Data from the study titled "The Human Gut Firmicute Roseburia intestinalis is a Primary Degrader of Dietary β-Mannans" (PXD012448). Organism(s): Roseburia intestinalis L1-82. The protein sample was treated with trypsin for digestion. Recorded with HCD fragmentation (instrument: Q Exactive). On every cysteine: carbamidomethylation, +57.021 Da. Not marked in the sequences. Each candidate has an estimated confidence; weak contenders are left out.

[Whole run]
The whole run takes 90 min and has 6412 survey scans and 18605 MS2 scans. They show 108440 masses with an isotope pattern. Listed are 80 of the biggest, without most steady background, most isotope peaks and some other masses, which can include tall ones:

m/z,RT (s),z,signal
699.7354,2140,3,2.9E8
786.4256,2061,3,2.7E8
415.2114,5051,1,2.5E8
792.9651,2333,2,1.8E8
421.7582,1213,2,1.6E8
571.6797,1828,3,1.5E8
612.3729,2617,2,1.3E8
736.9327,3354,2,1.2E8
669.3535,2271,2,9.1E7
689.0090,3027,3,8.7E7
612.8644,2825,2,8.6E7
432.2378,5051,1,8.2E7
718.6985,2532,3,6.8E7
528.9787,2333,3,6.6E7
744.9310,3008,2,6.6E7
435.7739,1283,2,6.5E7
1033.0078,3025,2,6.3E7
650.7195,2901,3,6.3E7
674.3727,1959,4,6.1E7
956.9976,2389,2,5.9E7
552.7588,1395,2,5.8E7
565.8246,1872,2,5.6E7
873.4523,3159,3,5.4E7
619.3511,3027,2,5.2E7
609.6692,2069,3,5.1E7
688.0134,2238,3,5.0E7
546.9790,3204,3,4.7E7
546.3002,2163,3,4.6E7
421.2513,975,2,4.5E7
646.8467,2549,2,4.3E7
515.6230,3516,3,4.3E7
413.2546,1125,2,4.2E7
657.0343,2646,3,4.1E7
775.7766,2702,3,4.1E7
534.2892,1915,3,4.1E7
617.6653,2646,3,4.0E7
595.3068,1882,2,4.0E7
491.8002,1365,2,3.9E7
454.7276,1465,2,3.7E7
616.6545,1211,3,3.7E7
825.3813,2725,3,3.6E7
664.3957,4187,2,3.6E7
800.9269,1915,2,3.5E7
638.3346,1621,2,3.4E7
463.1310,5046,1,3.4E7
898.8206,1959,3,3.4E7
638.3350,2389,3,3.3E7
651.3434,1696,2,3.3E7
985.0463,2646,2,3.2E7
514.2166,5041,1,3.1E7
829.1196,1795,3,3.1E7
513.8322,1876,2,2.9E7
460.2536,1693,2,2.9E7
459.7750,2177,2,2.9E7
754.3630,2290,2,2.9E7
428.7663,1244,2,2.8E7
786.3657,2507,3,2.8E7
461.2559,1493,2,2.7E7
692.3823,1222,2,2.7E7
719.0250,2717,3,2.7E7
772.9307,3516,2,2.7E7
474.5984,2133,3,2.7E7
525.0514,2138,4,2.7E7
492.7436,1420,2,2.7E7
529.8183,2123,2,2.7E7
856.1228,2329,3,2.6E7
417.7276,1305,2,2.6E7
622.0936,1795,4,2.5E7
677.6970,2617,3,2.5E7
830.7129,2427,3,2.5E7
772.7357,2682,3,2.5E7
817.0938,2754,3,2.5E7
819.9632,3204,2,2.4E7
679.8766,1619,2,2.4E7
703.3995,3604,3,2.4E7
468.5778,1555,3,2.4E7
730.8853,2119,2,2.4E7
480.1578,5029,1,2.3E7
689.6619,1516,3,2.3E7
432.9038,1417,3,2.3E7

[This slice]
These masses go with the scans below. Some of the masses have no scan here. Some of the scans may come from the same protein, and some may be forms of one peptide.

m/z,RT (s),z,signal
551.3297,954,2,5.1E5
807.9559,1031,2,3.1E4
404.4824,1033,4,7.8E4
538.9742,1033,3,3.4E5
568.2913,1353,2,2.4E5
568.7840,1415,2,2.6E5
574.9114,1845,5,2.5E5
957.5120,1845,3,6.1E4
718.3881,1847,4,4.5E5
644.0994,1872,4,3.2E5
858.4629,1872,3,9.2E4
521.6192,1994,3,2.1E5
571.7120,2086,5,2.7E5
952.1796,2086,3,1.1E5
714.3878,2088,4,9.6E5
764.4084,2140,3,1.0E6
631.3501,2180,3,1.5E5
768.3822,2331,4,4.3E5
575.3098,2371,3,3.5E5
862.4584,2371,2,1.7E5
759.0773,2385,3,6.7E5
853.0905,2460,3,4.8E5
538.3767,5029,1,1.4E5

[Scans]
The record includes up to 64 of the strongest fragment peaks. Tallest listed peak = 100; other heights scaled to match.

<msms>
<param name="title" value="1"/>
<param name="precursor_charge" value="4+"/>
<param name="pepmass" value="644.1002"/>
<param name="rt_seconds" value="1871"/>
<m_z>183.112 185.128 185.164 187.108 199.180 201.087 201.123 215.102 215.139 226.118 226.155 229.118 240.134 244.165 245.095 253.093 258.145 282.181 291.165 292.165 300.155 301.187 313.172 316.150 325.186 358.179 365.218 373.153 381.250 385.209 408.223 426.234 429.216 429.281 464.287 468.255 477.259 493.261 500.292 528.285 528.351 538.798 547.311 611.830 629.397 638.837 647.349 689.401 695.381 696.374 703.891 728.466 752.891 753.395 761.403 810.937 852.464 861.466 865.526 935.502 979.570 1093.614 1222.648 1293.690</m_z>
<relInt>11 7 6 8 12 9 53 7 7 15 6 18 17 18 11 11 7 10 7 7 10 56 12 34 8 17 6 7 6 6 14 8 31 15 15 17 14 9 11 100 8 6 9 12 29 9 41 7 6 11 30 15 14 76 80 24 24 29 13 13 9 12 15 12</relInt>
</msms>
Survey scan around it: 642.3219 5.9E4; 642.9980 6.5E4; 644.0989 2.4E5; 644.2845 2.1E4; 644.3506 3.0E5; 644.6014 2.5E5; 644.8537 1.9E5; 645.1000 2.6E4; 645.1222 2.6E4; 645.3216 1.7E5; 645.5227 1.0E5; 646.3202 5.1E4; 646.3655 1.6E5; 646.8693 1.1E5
Best hit: M(ox)PIAVPAGVTVDIAENNHVTVKGPK (confident)
From: Large ribosomal subunit protein uL6 (rplF, A0AAQ2UDQ9)
Marked peaks:
183.112: internal-VT-H2O
185.128: internal-IA
187.108: internal-VD-CO
201.087: internal-AE
201.123: internal-VT
215.102: internal-VD
226.118: internal-PAG
226.155: y2-H2O
229.118: internal-DI
240.134: internal-GVT-H2O
244.165: y2
245.095: b2
258.145: internal-GVT
282.181: internal-PIA
300.155: internal-DIA
301.187: y3
316.150: internal-TVD
325.186: internal-VPAG
358.179: b3
365.218: b4-CH4SO
381.250: internal-PIAV
408.223: y11^3+
426.234: internal-PAGVT
429.216: b4
429.281: y4
464.287: b5-CH4SO
500.292: a5
528.285: b5
528.351: y5
538.798: y10-NH3^2+
547.311: y10^2+
611.830: y11^2+
629.397: y6
638.837: y12-NH3^2+
647.349: y12^2+
689.401: b8-CH4SO
695.381: y13-NH3^2+
696.374: b7
703.891: y13^2+
728.466: y7
752.891: y14-NH3^2+
753.395: b8
761.403: y14^2+
810.937: y15^2+
852.464: b9
861.466: y16^2+
865.526: y8
935.502: b10-H2O
979.570: y9
1093.614: y10
1222.648: y11
1293.690: y12

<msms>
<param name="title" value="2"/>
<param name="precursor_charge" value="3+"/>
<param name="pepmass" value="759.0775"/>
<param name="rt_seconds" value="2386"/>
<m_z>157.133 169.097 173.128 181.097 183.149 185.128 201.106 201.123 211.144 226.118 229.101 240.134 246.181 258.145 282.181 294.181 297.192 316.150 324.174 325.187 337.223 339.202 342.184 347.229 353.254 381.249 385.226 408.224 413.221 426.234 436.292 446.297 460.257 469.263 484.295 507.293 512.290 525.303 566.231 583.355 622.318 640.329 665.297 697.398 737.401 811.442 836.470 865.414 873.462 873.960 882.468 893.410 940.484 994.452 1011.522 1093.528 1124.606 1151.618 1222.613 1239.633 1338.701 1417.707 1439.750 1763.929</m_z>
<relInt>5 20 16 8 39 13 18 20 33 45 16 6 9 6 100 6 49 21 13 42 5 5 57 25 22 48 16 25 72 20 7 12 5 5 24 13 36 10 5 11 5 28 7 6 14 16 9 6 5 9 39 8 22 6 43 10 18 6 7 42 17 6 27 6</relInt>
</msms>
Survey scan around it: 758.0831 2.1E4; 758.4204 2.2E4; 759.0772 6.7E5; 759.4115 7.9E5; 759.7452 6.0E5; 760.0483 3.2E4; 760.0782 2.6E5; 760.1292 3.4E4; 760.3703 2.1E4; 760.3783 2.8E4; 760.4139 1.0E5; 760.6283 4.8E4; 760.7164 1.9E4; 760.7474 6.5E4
Best hit: MPIAVPAGVTVDIAENNHVTVK (confident)
From: Large ribosomal subunit protein uL6 (rplF, A0AAQ2UDQ9)
Marked peaks:
157.133: internal-IA-CO
169.097: internal-PA
173.128: internal-VT-CO
183.149: internal-PI-CO
185.128: internal-IA
201.106: a2
201.123: internal-VT
211.144: internal-PI
226.118: internal-PAG
229.101: b2
240.134: internal-GVT-H2O
246.181: y2
258.145: internal-GVT
282.181: internal-PIA
316.150: internal-TVD
324.174: b3-H2O
325.187: internal-VPAG
339.202: internal-AVPA
342.184: b3
347.229: y3
381.249: internal-PIAV
385.226: a4
413.221: b4
426.234: internal-PAGVT
446.297: y4
484.295: a5
512.290: b5
525.303: internal-PAGVTV
583.355: y5
697.398: y6
737.401: b8
811.442: y7
836.470: b9
873.462: y17-H2O^2+
873.960: y17-NH3^2+
882.468: y17^2+
940.484: y8
1011.522: y9
1124.606: y10
1151.618: b12
1222.613: y11-NH3
1239.633: y11
1338.701: y12
1439.750: y13
1763.929: y17

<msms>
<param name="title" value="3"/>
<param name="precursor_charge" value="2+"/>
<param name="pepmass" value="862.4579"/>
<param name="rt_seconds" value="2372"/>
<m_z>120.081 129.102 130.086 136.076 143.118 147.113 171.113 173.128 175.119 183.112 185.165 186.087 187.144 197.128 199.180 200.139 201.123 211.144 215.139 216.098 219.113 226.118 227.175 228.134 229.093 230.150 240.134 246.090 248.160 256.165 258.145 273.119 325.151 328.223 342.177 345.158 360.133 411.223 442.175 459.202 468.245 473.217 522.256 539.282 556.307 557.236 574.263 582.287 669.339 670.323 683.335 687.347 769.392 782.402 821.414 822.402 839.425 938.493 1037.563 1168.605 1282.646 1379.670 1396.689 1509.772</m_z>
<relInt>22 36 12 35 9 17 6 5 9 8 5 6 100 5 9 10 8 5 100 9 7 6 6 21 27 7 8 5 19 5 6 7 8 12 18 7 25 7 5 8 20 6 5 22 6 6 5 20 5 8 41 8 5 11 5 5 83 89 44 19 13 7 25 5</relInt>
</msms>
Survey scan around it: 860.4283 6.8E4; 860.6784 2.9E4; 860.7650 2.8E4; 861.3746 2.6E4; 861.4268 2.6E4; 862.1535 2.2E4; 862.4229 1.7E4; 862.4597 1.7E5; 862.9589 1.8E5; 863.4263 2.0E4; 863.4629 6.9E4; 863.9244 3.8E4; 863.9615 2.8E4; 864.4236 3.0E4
Best hit: TLINNMVVGVTNGYTK (confident)
From: Large ribosomal subunit protein uL6 (rplF, A0AAQ2UDQ9)
Marked peaks:
129.102: y1-H2O
130.086: y1-NH3
136.076: immonium Y
147.113: y1
173.128: internal-VT-CO
183.112: internal-VT-H2O
187.144: a2
197.128: b2-H2O
199.180: internal-LI-CO
200.139: internal-IN-CO
201.123: internal-VT
215.139: b2
216.098: internal-TN
227.175: internal-LI
228.134: internal-IN
229.093: internal-NN
230.150: y2-H2O
240.134: internal-GVT-H2O
246.090: internal-NM
248.160: y2
256.165: internal-VVG
258.145: internal-GVT
273.119: internal-TNG
328.223: b3
342.177: internal-INN
345.158: internal-NMV
360.133: internal-NNM
411.223: y3
459.202: internal-NNMV
468.245: y4
473.217: internal-INNM
539.282: b5-NH3
556.307: b5
582.287: y5
669.339: b6-H2O
670.323: b6-NH3
683.335: y6
687.347: b6
769.392: b7-NH3
782.402: y7
821.414: y8-H2O
822.402: y8-NH3
839.425: y8
938.493: y9
1037.563: y10
1168.605: y11
1282.646: y12
1379.670: y13-NH3
1396.689: y13
1509.772: y14

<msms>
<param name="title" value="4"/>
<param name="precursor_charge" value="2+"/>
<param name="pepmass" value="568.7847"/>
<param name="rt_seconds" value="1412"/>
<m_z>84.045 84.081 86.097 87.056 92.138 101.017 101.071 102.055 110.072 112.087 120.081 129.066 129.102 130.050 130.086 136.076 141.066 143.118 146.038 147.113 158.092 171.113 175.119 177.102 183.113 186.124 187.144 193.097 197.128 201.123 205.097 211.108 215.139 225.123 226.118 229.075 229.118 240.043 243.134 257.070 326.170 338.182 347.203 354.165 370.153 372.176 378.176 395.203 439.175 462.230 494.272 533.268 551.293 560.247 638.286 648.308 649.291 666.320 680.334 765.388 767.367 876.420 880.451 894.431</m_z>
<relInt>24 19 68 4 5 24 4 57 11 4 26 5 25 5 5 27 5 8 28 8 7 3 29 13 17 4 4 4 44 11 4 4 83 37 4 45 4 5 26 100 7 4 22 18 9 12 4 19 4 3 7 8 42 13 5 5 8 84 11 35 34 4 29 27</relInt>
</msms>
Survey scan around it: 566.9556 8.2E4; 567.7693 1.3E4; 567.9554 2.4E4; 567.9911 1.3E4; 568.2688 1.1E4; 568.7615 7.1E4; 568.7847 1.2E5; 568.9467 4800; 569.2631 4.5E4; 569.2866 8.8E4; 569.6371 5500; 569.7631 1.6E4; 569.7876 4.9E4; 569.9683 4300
Best hit: ELEVN(deam)GVGYR (confident)
From: Large ribosomal subunit protein uL6 (rplF, A0AAQ2UDQ9)
Marked peaks:
84.045: immonium E-H2O
86.097: immonium L/I
102.055: a1
112.087: immonium R-NH3
136.076: immonium Y
158.092: y1-NH3
175.119: y1
201.123: internal-EV-CO
211.108: internal-EV-H2O
215.139: a2
225.123: b2-H2O
229.118: internal-EV
243.134: b2
338.182: y2
354.165: b3-H2O
372.176: b3
378.176: y3-NH3
395.203: y3
494.272: y4
551.293: y5
649.291: y6-NH3
666.320: y6
765.388: y7
876.420: y8-H2O
894.431: y8

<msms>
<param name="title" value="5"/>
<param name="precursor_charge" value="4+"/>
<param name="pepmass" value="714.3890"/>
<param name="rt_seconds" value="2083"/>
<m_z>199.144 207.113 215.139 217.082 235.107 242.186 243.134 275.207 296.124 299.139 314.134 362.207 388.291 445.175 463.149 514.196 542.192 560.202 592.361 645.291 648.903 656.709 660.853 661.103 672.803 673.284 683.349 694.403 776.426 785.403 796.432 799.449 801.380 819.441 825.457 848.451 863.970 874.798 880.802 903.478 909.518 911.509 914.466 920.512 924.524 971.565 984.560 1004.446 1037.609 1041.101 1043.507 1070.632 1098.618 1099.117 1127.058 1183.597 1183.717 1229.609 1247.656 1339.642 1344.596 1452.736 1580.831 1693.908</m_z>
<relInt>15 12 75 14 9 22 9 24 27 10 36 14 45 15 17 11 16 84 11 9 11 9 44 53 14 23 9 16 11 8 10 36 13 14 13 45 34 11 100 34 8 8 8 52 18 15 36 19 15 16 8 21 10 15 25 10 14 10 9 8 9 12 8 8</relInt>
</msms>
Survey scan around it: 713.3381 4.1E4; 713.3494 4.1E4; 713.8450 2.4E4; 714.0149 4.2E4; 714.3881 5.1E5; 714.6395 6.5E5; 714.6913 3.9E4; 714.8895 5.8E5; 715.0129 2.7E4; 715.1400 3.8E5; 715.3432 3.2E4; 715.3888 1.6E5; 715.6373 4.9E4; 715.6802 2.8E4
Best hit: TLPSEMDIKLEGDEIIVTRPNDLKK (confident)
From: Large ribosomal subunit protein uL6 (rplF, A0AAQ2UDQ9)
Marked peaks:
215.139: b2
217.082: internal-SE
242.186: internal-IK
243.134: internal-LE
275.207: y2
296.124: internal-PSE-H2O
314.134: internal-PSE
388.291: y3
445.175: internal-PSEM
463.149: internal-SEMD
560.202: internal-PSEMD
592.361: y10^2+
648.903: y11^2+
656.709: y17^3+
660.853: y23^4+
661.103: y23^4+ isotope
673.284: internal-PSEMDI
694.403: y18^3+
776.426: y20^3+
799.449: y14^2+
819.441: y21^3+
848.451: y22^3+
863.970: y15^2+
880.802: y23^3+
903.478: b24^3+
911.509: y16-H2O^2+
920.512: y16^2+
971.565: y8
984.560: y17^2+
1041.101: y18^2+
1070.632: y9
1098.618: y19^2+
1099.117: y19^2+ isotope
1183.717: y10

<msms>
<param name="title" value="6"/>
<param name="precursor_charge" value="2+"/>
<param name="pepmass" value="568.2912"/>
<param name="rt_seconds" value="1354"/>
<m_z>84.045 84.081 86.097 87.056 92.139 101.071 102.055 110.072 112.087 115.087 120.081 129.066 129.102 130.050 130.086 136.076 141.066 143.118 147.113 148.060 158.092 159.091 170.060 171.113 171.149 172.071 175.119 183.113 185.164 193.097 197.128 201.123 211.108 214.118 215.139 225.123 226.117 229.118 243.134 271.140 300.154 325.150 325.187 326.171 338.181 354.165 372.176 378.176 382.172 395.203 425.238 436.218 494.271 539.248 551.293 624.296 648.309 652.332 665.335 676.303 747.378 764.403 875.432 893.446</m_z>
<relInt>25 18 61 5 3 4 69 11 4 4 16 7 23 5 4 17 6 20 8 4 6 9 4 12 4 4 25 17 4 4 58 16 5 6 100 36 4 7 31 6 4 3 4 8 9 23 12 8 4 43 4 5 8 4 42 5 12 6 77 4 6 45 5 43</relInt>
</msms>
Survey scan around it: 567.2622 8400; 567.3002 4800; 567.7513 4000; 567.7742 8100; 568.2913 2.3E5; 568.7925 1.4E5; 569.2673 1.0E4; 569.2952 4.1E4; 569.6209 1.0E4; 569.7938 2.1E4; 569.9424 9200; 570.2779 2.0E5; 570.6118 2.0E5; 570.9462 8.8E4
Relative to scan 4, the neutral mass is about 0.99 Da lighter. Recurring here: scan 4's b2, b3, y1, y2, y3, y4 and y5. Shifted by that mass: scan 4's y6 to 665.335, y7 to 764.403, y8 to 893.446.
Best hit: ELEVNGVGYR (confident)
From: Large ribosomal subunit protein uL6 (rplF, A0AAQ2UDQ9)
Marked peaks:
84.045: immonium E-H2O
86.097: immonium L/I
87.056: immonium N
102.055: a1
112.087: immonium R-NH3
136.076: immonium Y
158.092: y1-NH3
172.071: internal-NG
175.119: y1
201.123: internal-EV-CO
211.108: internal-EV-H2O
214.118: internal-VN
215.139: a2
225.123: b2-H2O
229.118: internal-EV
243.134: b2
271.140: internal-VNG
338.181: y2
354.165: b3-H2O
372.176: b3
378.176: y3-NH3
395.203: y3
494.271: y4
551.293: y5
624.296: b6-H2O
648.309: y6-NH3
665.335: y6
747.378: y7-NH3
764.403: y7
875.432: y8-H2O
893.446: y8

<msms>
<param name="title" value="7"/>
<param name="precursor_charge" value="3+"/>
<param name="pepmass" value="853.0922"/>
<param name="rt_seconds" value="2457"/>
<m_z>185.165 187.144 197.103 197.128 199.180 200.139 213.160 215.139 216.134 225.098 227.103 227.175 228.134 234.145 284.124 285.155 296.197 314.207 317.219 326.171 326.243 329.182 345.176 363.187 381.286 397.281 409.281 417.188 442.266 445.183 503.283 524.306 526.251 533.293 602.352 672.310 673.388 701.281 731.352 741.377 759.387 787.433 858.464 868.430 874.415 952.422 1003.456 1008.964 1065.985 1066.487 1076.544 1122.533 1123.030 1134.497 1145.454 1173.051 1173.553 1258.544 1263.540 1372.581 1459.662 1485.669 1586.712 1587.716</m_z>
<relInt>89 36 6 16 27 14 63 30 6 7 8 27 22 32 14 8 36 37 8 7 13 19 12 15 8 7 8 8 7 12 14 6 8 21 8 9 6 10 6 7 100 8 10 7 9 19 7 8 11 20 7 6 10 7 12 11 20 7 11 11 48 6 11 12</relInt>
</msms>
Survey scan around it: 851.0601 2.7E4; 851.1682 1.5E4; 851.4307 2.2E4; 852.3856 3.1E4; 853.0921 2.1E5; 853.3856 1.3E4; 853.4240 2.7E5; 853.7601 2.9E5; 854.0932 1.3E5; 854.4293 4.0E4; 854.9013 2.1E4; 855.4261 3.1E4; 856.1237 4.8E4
Best hit: VLTLNLGYSHPVEMEDPEGLESK (confident)
From: Large ribosomal subunit protein uL6 (rplF, A0AAQ2UDQ9)
Marked peaks:
185.165: a2
187.144: internal-LT-CO
197.103: internal-SH-CO
197.128: internal-PV
200.139: internal-LN-CO
213.160: b2
215.139: internal-LT
216.134: y2-H2O
225.098: internal-SH
227.103: internal-PE
228.134: internal-LN
234.145: y2
284.124: internal-PEG
285.155: internal-NLG
296.197: b3-H2O
314.207: b3
326.171: internal-PVE
329.182: internal-TLN
345.176: y3-H2O
363.187: y3
409.281: b4-H2O
442.266: internal-LTLN
445.183: internal-GYSH
524.306: b5-NH3
526.251: internal-PEGLE
533.293: y5
701.281: internal-PVEMED
741.377: y7-H2O
759.387: y7
874.415: y8
952.422: y17^2+
1003.456: y9
1008.964: y18^2+
1065.985: y19^2+
1066.487: y19^2+ isotope
1122.533: y20^2+
1123.030: y20^2+ isotope
1134.497: y10
1173.051: y21^2+
1173.553: y21^2+ isotope
1263.540: y11
1459.662: y13

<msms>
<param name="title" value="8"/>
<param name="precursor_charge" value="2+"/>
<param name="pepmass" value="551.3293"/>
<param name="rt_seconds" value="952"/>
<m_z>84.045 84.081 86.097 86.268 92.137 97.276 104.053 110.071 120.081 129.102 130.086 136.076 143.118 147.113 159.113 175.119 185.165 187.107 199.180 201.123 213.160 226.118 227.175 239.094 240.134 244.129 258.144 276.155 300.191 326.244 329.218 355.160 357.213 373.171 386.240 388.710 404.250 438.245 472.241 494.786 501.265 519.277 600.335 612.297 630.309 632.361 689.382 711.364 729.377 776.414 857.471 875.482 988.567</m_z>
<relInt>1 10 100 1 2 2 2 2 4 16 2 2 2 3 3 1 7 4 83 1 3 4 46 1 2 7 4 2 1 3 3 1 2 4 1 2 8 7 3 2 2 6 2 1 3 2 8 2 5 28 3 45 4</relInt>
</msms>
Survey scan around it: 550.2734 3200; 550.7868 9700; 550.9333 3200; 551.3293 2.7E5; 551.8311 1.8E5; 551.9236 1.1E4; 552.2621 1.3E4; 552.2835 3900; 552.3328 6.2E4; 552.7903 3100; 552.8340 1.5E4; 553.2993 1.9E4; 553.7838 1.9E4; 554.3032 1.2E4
Best hit: IIVSGIDKEK (confident)
From: Large ribosomal subunit protein uL6 (rplF, A0AAQ2UDQ9)
Marked peaks:
84.045: immonium E-H2O
84.081: immonium K-NH3
86.097: immonium L/I
129.102: y1-H2O
130.086: y1-NH3
147.113: y1
159.113: internal-VS-CO
185.165: internal-IV-CO
187.107: internal-VS
199.180: a2
213.160: internal-IV
227.175: b2
244.129: internal-DK
258.144: y2-H2O
276.155: y2
300.191: internal-IVS
326.244: b3
355.160: internal-DKE-H2O
357.213: internal-IDK
373.171: internal-DKE
386.240: y3-H2O
388.710: y7^2+
404.250: y3
438.245: y8^2+
494.786: y9^2+
501.265: y4-H2O
519.277: y4
632.361: y5
689.382: y6
776.414: y7
857.471: y8-H2O
875.482: y8
988.567: y9

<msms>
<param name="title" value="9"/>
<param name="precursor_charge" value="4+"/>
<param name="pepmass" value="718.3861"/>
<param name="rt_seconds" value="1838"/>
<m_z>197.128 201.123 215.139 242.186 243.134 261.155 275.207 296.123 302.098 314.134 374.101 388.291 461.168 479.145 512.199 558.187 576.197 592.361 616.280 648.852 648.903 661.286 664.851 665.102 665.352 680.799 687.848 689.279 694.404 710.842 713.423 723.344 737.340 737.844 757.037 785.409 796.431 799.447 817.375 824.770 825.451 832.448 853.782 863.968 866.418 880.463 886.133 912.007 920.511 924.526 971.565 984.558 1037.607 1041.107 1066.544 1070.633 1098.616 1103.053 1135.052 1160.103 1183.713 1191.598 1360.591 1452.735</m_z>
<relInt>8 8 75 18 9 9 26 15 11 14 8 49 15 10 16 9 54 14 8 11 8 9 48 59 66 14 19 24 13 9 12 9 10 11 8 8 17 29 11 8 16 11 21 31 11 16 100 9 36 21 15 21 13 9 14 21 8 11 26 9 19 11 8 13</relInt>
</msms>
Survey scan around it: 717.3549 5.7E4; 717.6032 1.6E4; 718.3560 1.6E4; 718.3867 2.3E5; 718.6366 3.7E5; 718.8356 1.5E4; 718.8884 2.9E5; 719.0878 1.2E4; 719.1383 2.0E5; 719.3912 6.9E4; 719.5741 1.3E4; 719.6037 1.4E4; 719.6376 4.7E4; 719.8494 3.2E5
Relative to scan 5, the neutral mass is about 15.99 Da heavier. The peaks in common include scan 5's y11^2+, y14^2+, y15^2+, y16^2+, y17^2+, y18^2+, y18^3+ and y19^2+. Moved by the same mass, divided by the ion's charge: that scan's y21^3+ to 824.770, y22^3+ to 853.782, y23^3+ to 886.133, y23^4+ to 664.851.
Best hit: TLPSEM(ox)DIKLEGDEIIVTRPNDLKK (confident)
From: Large ribosomal subunit protein uL6 (rplF, A0AAQ2UDQ9)
Marked peaks:
197.128: b2-H2O
201.123: internal-VT
215.139: b2
242.186: internal-IK
243.134: internal-LE
275.207: y2
296.123: internal-PSE-H2O
302.098: internal-EGD
314.134: internal-PSE
388.291: y3
461.168: internal-PSEM(ox)
479.145: internal-SEM(ox)D
576.197: internal-PSEM(ox)D
592.361: y10^2+
648.903: y11^2+
664.851: y23^4+
665.102: y23^4+ isotope
665.352: y23^4+ 2nd isotope
689.279: internal-PSEM(ox)DI
694.404: y18^3+
713.423: y12^2+
723.344: b13^2+
799.447: y14^2+
824.770: y21^3+
853.782: y22^3+
863.968: y15^2+
886.133: y23^3+
920.511: y16^2+
971.565: y8
984.558: y17^2+
1041.107: y18^2+
1070.633: y9
1098.616: y19^2+
1183.713: y10

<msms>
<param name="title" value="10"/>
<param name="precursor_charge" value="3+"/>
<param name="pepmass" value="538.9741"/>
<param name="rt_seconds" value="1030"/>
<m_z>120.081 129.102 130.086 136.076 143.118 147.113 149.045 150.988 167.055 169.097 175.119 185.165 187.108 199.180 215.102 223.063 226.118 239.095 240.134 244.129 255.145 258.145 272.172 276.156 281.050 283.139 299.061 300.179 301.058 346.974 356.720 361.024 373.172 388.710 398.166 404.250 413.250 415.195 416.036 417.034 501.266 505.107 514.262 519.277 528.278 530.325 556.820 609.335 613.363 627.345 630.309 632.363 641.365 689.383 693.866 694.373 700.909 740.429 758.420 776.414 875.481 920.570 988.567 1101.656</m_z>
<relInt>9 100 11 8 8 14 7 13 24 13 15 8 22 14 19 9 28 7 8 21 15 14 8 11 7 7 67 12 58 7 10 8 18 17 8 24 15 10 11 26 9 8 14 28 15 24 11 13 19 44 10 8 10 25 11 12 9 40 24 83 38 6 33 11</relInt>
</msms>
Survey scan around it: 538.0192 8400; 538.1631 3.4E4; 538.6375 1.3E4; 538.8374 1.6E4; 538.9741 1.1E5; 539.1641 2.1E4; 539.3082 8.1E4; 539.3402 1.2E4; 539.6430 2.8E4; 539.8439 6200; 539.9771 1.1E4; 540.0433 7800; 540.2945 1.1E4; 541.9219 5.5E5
Compared with scan 8, the neutral mass is about 513.26 Da heavier. Shared peaks include scan 8's y3, y4, y5, y6, y7, y7^2+, y8 and y9. Shifted by that mass: scan 8's b2 to 740.429 (b7 here).
Best hit: VDGNKIIVSGIDKEK (confident)
From: Large ribosomal subunit protein uL6 (rplF, A0AAQ2UDQ9)
Marked peaks:
129.102: y1-H2O
130.086: y1-NH3
147.113: y1
187.108: a2
215.102: b2
244.129: a3
258.145: y2-H2O
276.156: y2
373.172: internal-DKE
388.710: y7^2+
404.250: y3
413.250: internal-GNKI
415.195: internal-DGNK
501.266: y4-H2O
514.262: b5
519.277: y4
609.335: b6-H2O
627.345: b6
632.363: y5
689.383: y6
700.909: y13^2+
740.429: b7
758.420: y14^2+
776.414: y7
875.481: y8
988.567: y9
1101.656: y10

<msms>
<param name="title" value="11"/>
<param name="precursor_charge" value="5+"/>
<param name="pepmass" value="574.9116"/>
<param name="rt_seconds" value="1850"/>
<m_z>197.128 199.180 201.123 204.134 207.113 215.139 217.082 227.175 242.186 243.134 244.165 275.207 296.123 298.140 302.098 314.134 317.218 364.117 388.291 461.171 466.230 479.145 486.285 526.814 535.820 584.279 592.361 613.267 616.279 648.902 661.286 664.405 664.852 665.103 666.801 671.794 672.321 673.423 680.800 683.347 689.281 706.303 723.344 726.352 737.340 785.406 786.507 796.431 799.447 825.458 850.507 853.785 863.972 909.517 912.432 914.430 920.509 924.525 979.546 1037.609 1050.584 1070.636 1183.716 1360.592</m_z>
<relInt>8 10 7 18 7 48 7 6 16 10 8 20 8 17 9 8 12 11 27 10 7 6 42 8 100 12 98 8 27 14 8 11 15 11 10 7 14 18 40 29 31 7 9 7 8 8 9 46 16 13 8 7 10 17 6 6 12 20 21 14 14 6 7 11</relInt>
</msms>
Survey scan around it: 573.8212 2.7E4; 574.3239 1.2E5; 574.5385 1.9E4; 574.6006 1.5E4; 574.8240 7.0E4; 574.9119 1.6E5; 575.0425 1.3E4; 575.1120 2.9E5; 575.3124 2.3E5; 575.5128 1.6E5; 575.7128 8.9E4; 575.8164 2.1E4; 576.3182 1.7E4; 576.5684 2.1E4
Same neutral mass as scan 9, in a different charge state and at about the same time. The peaks in common include scan 9's y9, y10, y10^2+, y11^2+, y14^2+, y15^2+, y16^2+ and y22^3+.
Best hit: TLPSEM(ox)DIKLEGDEIIVTRPNDLKK (confident)
From: Large ribosomal subunit protein uL6 (rplF, A0AAQ2UDQ9)
Marked peaks:
197.128: b2-H2O
199.180: internal-II-CO
201.123: internal-VT
215.139: b2
217.082: internal-SE
227.175: internal-II
242.186: internal-IK
243.134: internal-LE
275.207: y2
296.123: internal-PSE-H2O
302.098: internal-EGD
314.134: internal-PSE
364.117: internal-SEM(ox)
388.291: y3
461.171: internal-PSEM(ox)
479.145: internal-SEM(ox)D
486.285: y8^2+
526.814: y9-H2O^2+
535.820: y9^2+
592.361: y10^2+
648.902: y11^2+
689.281: internal-PSEM(ox)DI
723.344: b13^2+
799.447: y14^2+
853.785: y22^3+
863.972: y15^2+
920.509: y16^2+
1070.636: y9
1183.716: y10

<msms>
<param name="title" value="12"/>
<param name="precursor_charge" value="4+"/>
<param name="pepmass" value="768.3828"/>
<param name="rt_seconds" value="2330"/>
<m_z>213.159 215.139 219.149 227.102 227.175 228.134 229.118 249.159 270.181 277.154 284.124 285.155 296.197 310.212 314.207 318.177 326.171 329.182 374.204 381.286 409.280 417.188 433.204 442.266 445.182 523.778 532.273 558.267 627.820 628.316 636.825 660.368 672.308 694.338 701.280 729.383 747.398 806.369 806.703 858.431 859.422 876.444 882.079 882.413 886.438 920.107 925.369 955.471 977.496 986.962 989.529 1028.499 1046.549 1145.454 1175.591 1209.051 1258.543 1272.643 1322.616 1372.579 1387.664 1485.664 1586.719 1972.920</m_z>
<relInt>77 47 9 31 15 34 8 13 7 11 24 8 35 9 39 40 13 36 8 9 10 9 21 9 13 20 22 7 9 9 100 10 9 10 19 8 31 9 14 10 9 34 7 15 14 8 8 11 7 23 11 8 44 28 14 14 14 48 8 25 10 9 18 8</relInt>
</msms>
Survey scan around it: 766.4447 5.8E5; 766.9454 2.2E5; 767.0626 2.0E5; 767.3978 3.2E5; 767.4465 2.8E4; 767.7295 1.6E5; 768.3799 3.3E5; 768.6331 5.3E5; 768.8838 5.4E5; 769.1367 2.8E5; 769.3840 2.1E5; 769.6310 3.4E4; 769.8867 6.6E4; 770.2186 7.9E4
Relative to scan 7, the neutral mass is about 513.25 Da heavier. Recurring here: that scan's b2 and b3. Moved by the same mass: scan 7's y2 to 747.398 (y7 here), y3 to 876.444 (y8 here), y5 to 1046.549 (y10 here), y7 to 1272.643 (y12 here), y8 to 1387.664 (y13 here).
Best hit: VLTLNLGYSHPVEMEDPEGLESKVDGNK (confident)
From: Large ribosomal subunit protein uL6 (rplF, A0AAQ2UDQ9)
Marked peaks:
213.159: b2
215.139: internal-LT
227.102: internal-PE
228.134: internal-LN
229.118: internal-VE
284.124: internal-PEG
285.155: internal-NLG
296.197: b3-H2O
314.207: b3
318.177: y3
326.171: internal-PVE
329.182: internal-TLN
374.204: y7^2+
409.280: b4-H2O
433.204: y4
442.266: internal-LTLN
445.182: internal-GYSH
523.778: y10^2+
532.273: y5
627.820: y12-H2O^2+
628.316: y12-NH3^2+
636.825: y12^2+
660.368: y6
694.338: y13^2+
701.280: internal-PVEMED
729.383: y7-H2O
747.398: y7
806.369: y22^3+
806.703: y22^3+ isotope
858.431: y8-H2O
859.422: y8-NH3
876.444: y8
882.079: y24^3+
882.413: y24^3+ isotope
986.962: y18^2+
989.529: y9
1046.549: y10
1175.591: y11
1209.051: y22^2+
1272.643: y12
1322.616: y24^2+
1387.664: y13
1972.920: y18

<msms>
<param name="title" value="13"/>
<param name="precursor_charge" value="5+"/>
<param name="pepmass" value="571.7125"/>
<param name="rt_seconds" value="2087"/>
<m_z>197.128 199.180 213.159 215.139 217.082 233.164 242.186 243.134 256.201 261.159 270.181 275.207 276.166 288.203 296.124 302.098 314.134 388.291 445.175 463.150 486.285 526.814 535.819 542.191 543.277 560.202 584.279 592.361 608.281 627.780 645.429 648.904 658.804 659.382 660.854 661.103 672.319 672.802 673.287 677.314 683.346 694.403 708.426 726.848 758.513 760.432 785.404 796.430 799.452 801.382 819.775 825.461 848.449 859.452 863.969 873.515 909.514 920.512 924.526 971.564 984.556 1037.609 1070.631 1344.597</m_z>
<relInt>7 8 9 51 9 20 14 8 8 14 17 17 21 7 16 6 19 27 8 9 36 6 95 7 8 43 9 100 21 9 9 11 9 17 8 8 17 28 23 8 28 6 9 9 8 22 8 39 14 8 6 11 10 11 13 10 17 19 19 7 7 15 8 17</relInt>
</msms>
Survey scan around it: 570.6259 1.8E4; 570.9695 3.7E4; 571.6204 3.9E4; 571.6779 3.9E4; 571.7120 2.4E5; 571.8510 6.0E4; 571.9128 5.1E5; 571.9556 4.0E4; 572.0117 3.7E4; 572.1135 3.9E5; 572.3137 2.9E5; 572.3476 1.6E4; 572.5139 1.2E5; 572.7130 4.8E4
The same neutral mass as scan 5, at another charge and at about the same time. Recurring here: that scan's y10^2+, y11^2+, y14^2+, y15^2+, y16^2+, y17^2+, y18^3+ and y22^3+.
Best hit: TLPSEMDIKLEGDEIIVTRPNDLKK (confident)
From: Large ribosomal subunit protein uL6 (rplF, A0AAQ2UDQ9)
Marked peaks:
197.128: b2-H2O
215.139: b2
275.207: y2
296.124: internal-PSE-H2O
302.098: internal-EGD
314.134: internal-PSE
388.291: y3
445.175: internal-PSEM
463.150: internal-SEMD
486.285: y8^2+
526.814: y9-H2O^2+
535.819: y9^2+
560.202: internal-PSEMD
592.361: y10^2+
648.904: y11^2+
673.287: internal-PSEMDI
694.403: y18^3+
799.452: y14^2+
848.449: y22^3+
863.969: y15^2+
920.512: y16^2+
971.564: y8
984.556: y17^2+
1070.631: y9

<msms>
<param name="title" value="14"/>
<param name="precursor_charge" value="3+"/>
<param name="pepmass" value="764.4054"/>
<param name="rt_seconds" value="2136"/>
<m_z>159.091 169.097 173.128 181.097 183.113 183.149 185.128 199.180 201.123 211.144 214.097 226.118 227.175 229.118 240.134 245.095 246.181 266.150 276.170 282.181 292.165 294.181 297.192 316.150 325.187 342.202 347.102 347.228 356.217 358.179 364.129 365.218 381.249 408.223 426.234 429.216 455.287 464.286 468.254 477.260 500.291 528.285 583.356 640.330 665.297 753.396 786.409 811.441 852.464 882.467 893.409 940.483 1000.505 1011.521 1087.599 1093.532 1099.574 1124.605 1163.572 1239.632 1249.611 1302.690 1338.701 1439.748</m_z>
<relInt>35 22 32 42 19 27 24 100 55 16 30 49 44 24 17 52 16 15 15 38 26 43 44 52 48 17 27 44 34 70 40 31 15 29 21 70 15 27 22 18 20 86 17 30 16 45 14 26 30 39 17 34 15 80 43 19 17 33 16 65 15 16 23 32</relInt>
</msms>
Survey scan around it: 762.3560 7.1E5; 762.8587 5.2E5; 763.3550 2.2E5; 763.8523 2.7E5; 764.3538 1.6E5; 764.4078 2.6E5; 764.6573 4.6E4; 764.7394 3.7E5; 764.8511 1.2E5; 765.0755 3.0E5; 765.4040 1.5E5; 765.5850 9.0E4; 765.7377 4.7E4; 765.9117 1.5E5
Compared with scan 2, this peptide measures about 15.98 Da heavier. Shared peaks include that scan's y7, y8, y9, y10, y11, y12, y13 and y17^2+. Moved by the same mass: that scan's b4 to 429.216, b5 to 528.285, b8 to 753.396, b9 to 852.464.
Best hit: M(ox)PIAVPAGVTVDIAENNHVTVK (confident)
From: Large ribosomal subunit protein uL6 (rplF, A0AAQ2UDQ9)
Marked peaks:
181.097: b2-CH4SO
226.118: internal-PAG
245.095: b2
246.181: y2
282.181: internal-PIA
294.181: b3-CH4SO
316.150: internal-TVD
325.187: internal-VPAG
347.228: y3
358.179: b3
365.218: b4-CH4SO
381.249: internal-PIAV
426.234: internal-PAGVT
429.216: b4
464.286: b5-CH4SO
500.291: a5
528.285: b5
583.356: y5
753.396: b8
811.441: y7
852.464: b9
882.467: y17^2+
940.483: y8
1011.521: y9
1124.605: y10
1239.632: y11
1338.701: y12
1439.748: y13

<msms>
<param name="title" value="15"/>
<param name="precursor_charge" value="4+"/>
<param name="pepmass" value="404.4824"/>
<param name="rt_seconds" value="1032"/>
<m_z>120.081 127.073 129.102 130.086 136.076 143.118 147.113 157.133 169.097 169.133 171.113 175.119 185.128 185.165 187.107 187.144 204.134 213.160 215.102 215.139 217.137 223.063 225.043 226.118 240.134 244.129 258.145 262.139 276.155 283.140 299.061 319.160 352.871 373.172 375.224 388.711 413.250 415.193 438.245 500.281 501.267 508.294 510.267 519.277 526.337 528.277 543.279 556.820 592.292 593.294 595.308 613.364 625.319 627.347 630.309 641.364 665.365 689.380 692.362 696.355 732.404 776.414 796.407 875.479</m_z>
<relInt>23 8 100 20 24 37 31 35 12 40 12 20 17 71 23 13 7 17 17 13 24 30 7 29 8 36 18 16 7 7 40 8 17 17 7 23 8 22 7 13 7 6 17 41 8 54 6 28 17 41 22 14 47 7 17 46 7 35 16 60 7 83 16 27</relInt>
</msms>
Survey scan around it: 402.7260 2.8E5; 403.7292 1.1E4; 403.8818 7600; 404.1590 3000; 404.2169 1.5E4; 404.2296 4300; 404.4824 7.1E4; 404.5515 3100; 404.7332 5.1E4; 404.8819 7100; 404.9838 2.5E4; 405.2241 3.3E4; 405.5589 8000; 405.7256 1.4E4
Same neutral mass as scan 10, at another charge and at about the same time. Shared peaks include that scan's b6, y1, y2, y4, y6, y7, y7^2+ and y8.
Best hit: VDGNKIIVSGIDKEK (confident)
From: Large ribosomal subunit protein uL6 (rplF, A0AAQ2UDQ9)
Marked peaks:
129.102: y1-H2O
130.086: y1-NH3
147.113: y1
187.107: a2
215.102: b2
244.129: a3
258.145: y2-H2O
276.155: y2
373.172: internal-DKE
388.711: y7^2+
413.250: internal-GNKI
415.193: internal-DGNK
438.245: y8^2+
501.267: y4-H2O
519.277: y4
627.347: b6
689.380: y6
776.414: y7
875.479: y8

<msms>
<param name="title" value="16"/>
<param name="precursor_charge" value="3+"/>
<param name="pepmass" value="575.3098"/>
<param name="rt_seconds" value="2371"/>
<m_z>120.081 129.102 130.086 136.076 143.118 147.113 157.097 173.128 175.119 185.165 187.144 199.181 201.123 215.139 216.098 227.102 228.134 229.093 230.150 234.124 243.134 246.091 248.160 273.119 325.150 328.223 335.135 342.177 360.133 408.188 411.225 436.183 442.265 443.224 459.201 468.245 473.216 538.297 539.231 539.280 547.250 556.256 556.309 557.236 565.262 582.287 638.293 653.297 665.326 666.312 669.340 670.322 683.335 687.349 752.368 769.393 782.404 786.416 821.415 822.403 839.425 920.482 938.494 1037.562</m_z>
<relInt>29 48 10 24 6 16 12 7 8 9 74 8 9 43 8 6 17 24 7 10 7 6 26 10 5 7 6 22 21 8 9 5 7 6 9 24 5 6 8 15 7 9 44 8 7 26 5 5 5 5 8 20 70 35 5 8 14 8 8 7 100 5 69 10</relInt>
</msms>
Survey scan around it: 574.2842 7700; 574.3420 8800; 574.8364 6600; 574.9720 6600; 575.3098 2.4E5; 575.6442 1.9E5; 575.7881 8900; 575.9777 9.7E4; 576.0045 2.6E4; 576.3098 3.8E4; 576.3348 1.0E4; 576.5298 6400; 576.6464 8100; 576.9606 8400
The same neutral mass as scan 3, at another charge and at about the same time. Shared peaks include that scan's y3, y4, y5, y6, y7, y8, y9 and y10.
Best hit: TLINNMVVGVTNGYTK (confident)
From: Large ribosomal subunit protein uL6 (rplF, A0AAQ2UDQ9)
Marked peaks:
129.102: y1-H2O
130.086: y1-NH3
136.076: immonium Y
147.113: y1
157.097: internal-VG
173.128: internal-VT-CO
187.144: a2
201.123: internal-VT
215.139: b2
216.098: internal-TN
228.134: internal-IN
229.093: internal-NN
230.150: y2-H2O
246.091: internal-NM
248.160: y2
273.119: internal-TNG
328.223: b3
335.135: internal-NGY
342.177: internal-INN
360.133: internal-NNM
411.225: y3
436.183: internal-TNGY
442.265: b4
459.201: internal-NNMV
468.245: y4
473.216: internal-INNM
538.297: b5-H2O
539.280: b5-NH3
556.309: b5
565.262: y5-NH3
582.287: y5
665.326: y6-H2O
666.312: y6-NH3
669.340: b6-H2O
670.322: b6-NH3
683.335: y6
687.349: b6
769.393: b7-NH3
782.404: y7
786.416: b7
821.415: y8-H2O
822.403: y8-NH3
839.425: y8
920.482: y9-H2O
938.494: y9
1037.562: y10

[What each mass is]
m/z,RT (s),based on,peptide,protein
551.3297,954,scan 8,IIVSGIDKEK,rplF
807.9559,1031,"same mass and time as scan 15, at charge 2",VDGNKIIVSGIDKEK,rplF
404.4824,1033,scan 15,VDGNKIIVSGIDKEK,rplF
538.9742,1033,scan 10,VDGNKIIVSGIDKEK,rplF
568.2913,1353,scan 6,ELEVNGVGYR,rplF
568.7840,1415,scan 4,ELEVN(deam)GVGYR,rplF
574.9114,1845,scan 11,TLPSEM(ox)DIKLEGDEIIVTRPNDLKK,rplF
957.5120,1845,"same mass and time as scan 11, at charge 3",TLPSEM(ox)DIKLEGDEIIVTRPNDLKK,rplF
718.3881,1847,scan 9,TLPSEM(ox)DIKLEGDEIIVTRPNDLKK,rplF
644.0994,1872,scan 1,M(ox)PIAVPAGVTVDIAENNHVTVKGPK,rplF
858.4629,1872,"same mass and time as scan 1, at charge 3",M(ox)PIAVPAGVTVDIAENNHVTVKGPK,rplF
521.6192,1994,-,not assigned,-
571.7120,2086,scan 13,TLPSEMDIKLEGDEIIVTRPNDLKK,rplF
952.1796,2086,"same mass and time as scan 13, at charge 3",TLPSEMDIKLEGDEIIVTRPNDLKK,rplF
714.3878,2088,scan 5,TLPSEMDIKLEGDEIIVTRPNDLKK,rplF
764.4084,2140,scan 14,M(ox)PIAVPAGVTVDIAENNHVTVK,rplF
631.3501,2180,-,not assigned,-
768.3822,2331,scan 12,VLTLNLGYSHPVEMEDPEGLESKVDGNK,rplF
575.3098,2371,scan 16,TLINNMVVGVTNGYTK,rplF
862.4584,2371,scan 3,TLINNMVVGVTNGYTK,rplF
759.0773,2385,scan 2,MPIAVPAGVTVDIAENNHVTVK,rplF
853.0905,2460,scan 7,VLTLNLGYSHPVEMEDPEGLESK,rplF
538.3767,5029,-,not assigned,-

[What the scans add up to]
- Scans 1, 2, 3, 4, 5, 6, 7, 8, 9, 10, 11, 12, 13, 14, 15 and 16: 9 peptides of Large ribosomal subunit protein uL6 (rplF, A0AAQ2UDQ9). These scans cover residues 7-31, 37-61, 71-96 and 103-140 of its 179 residues.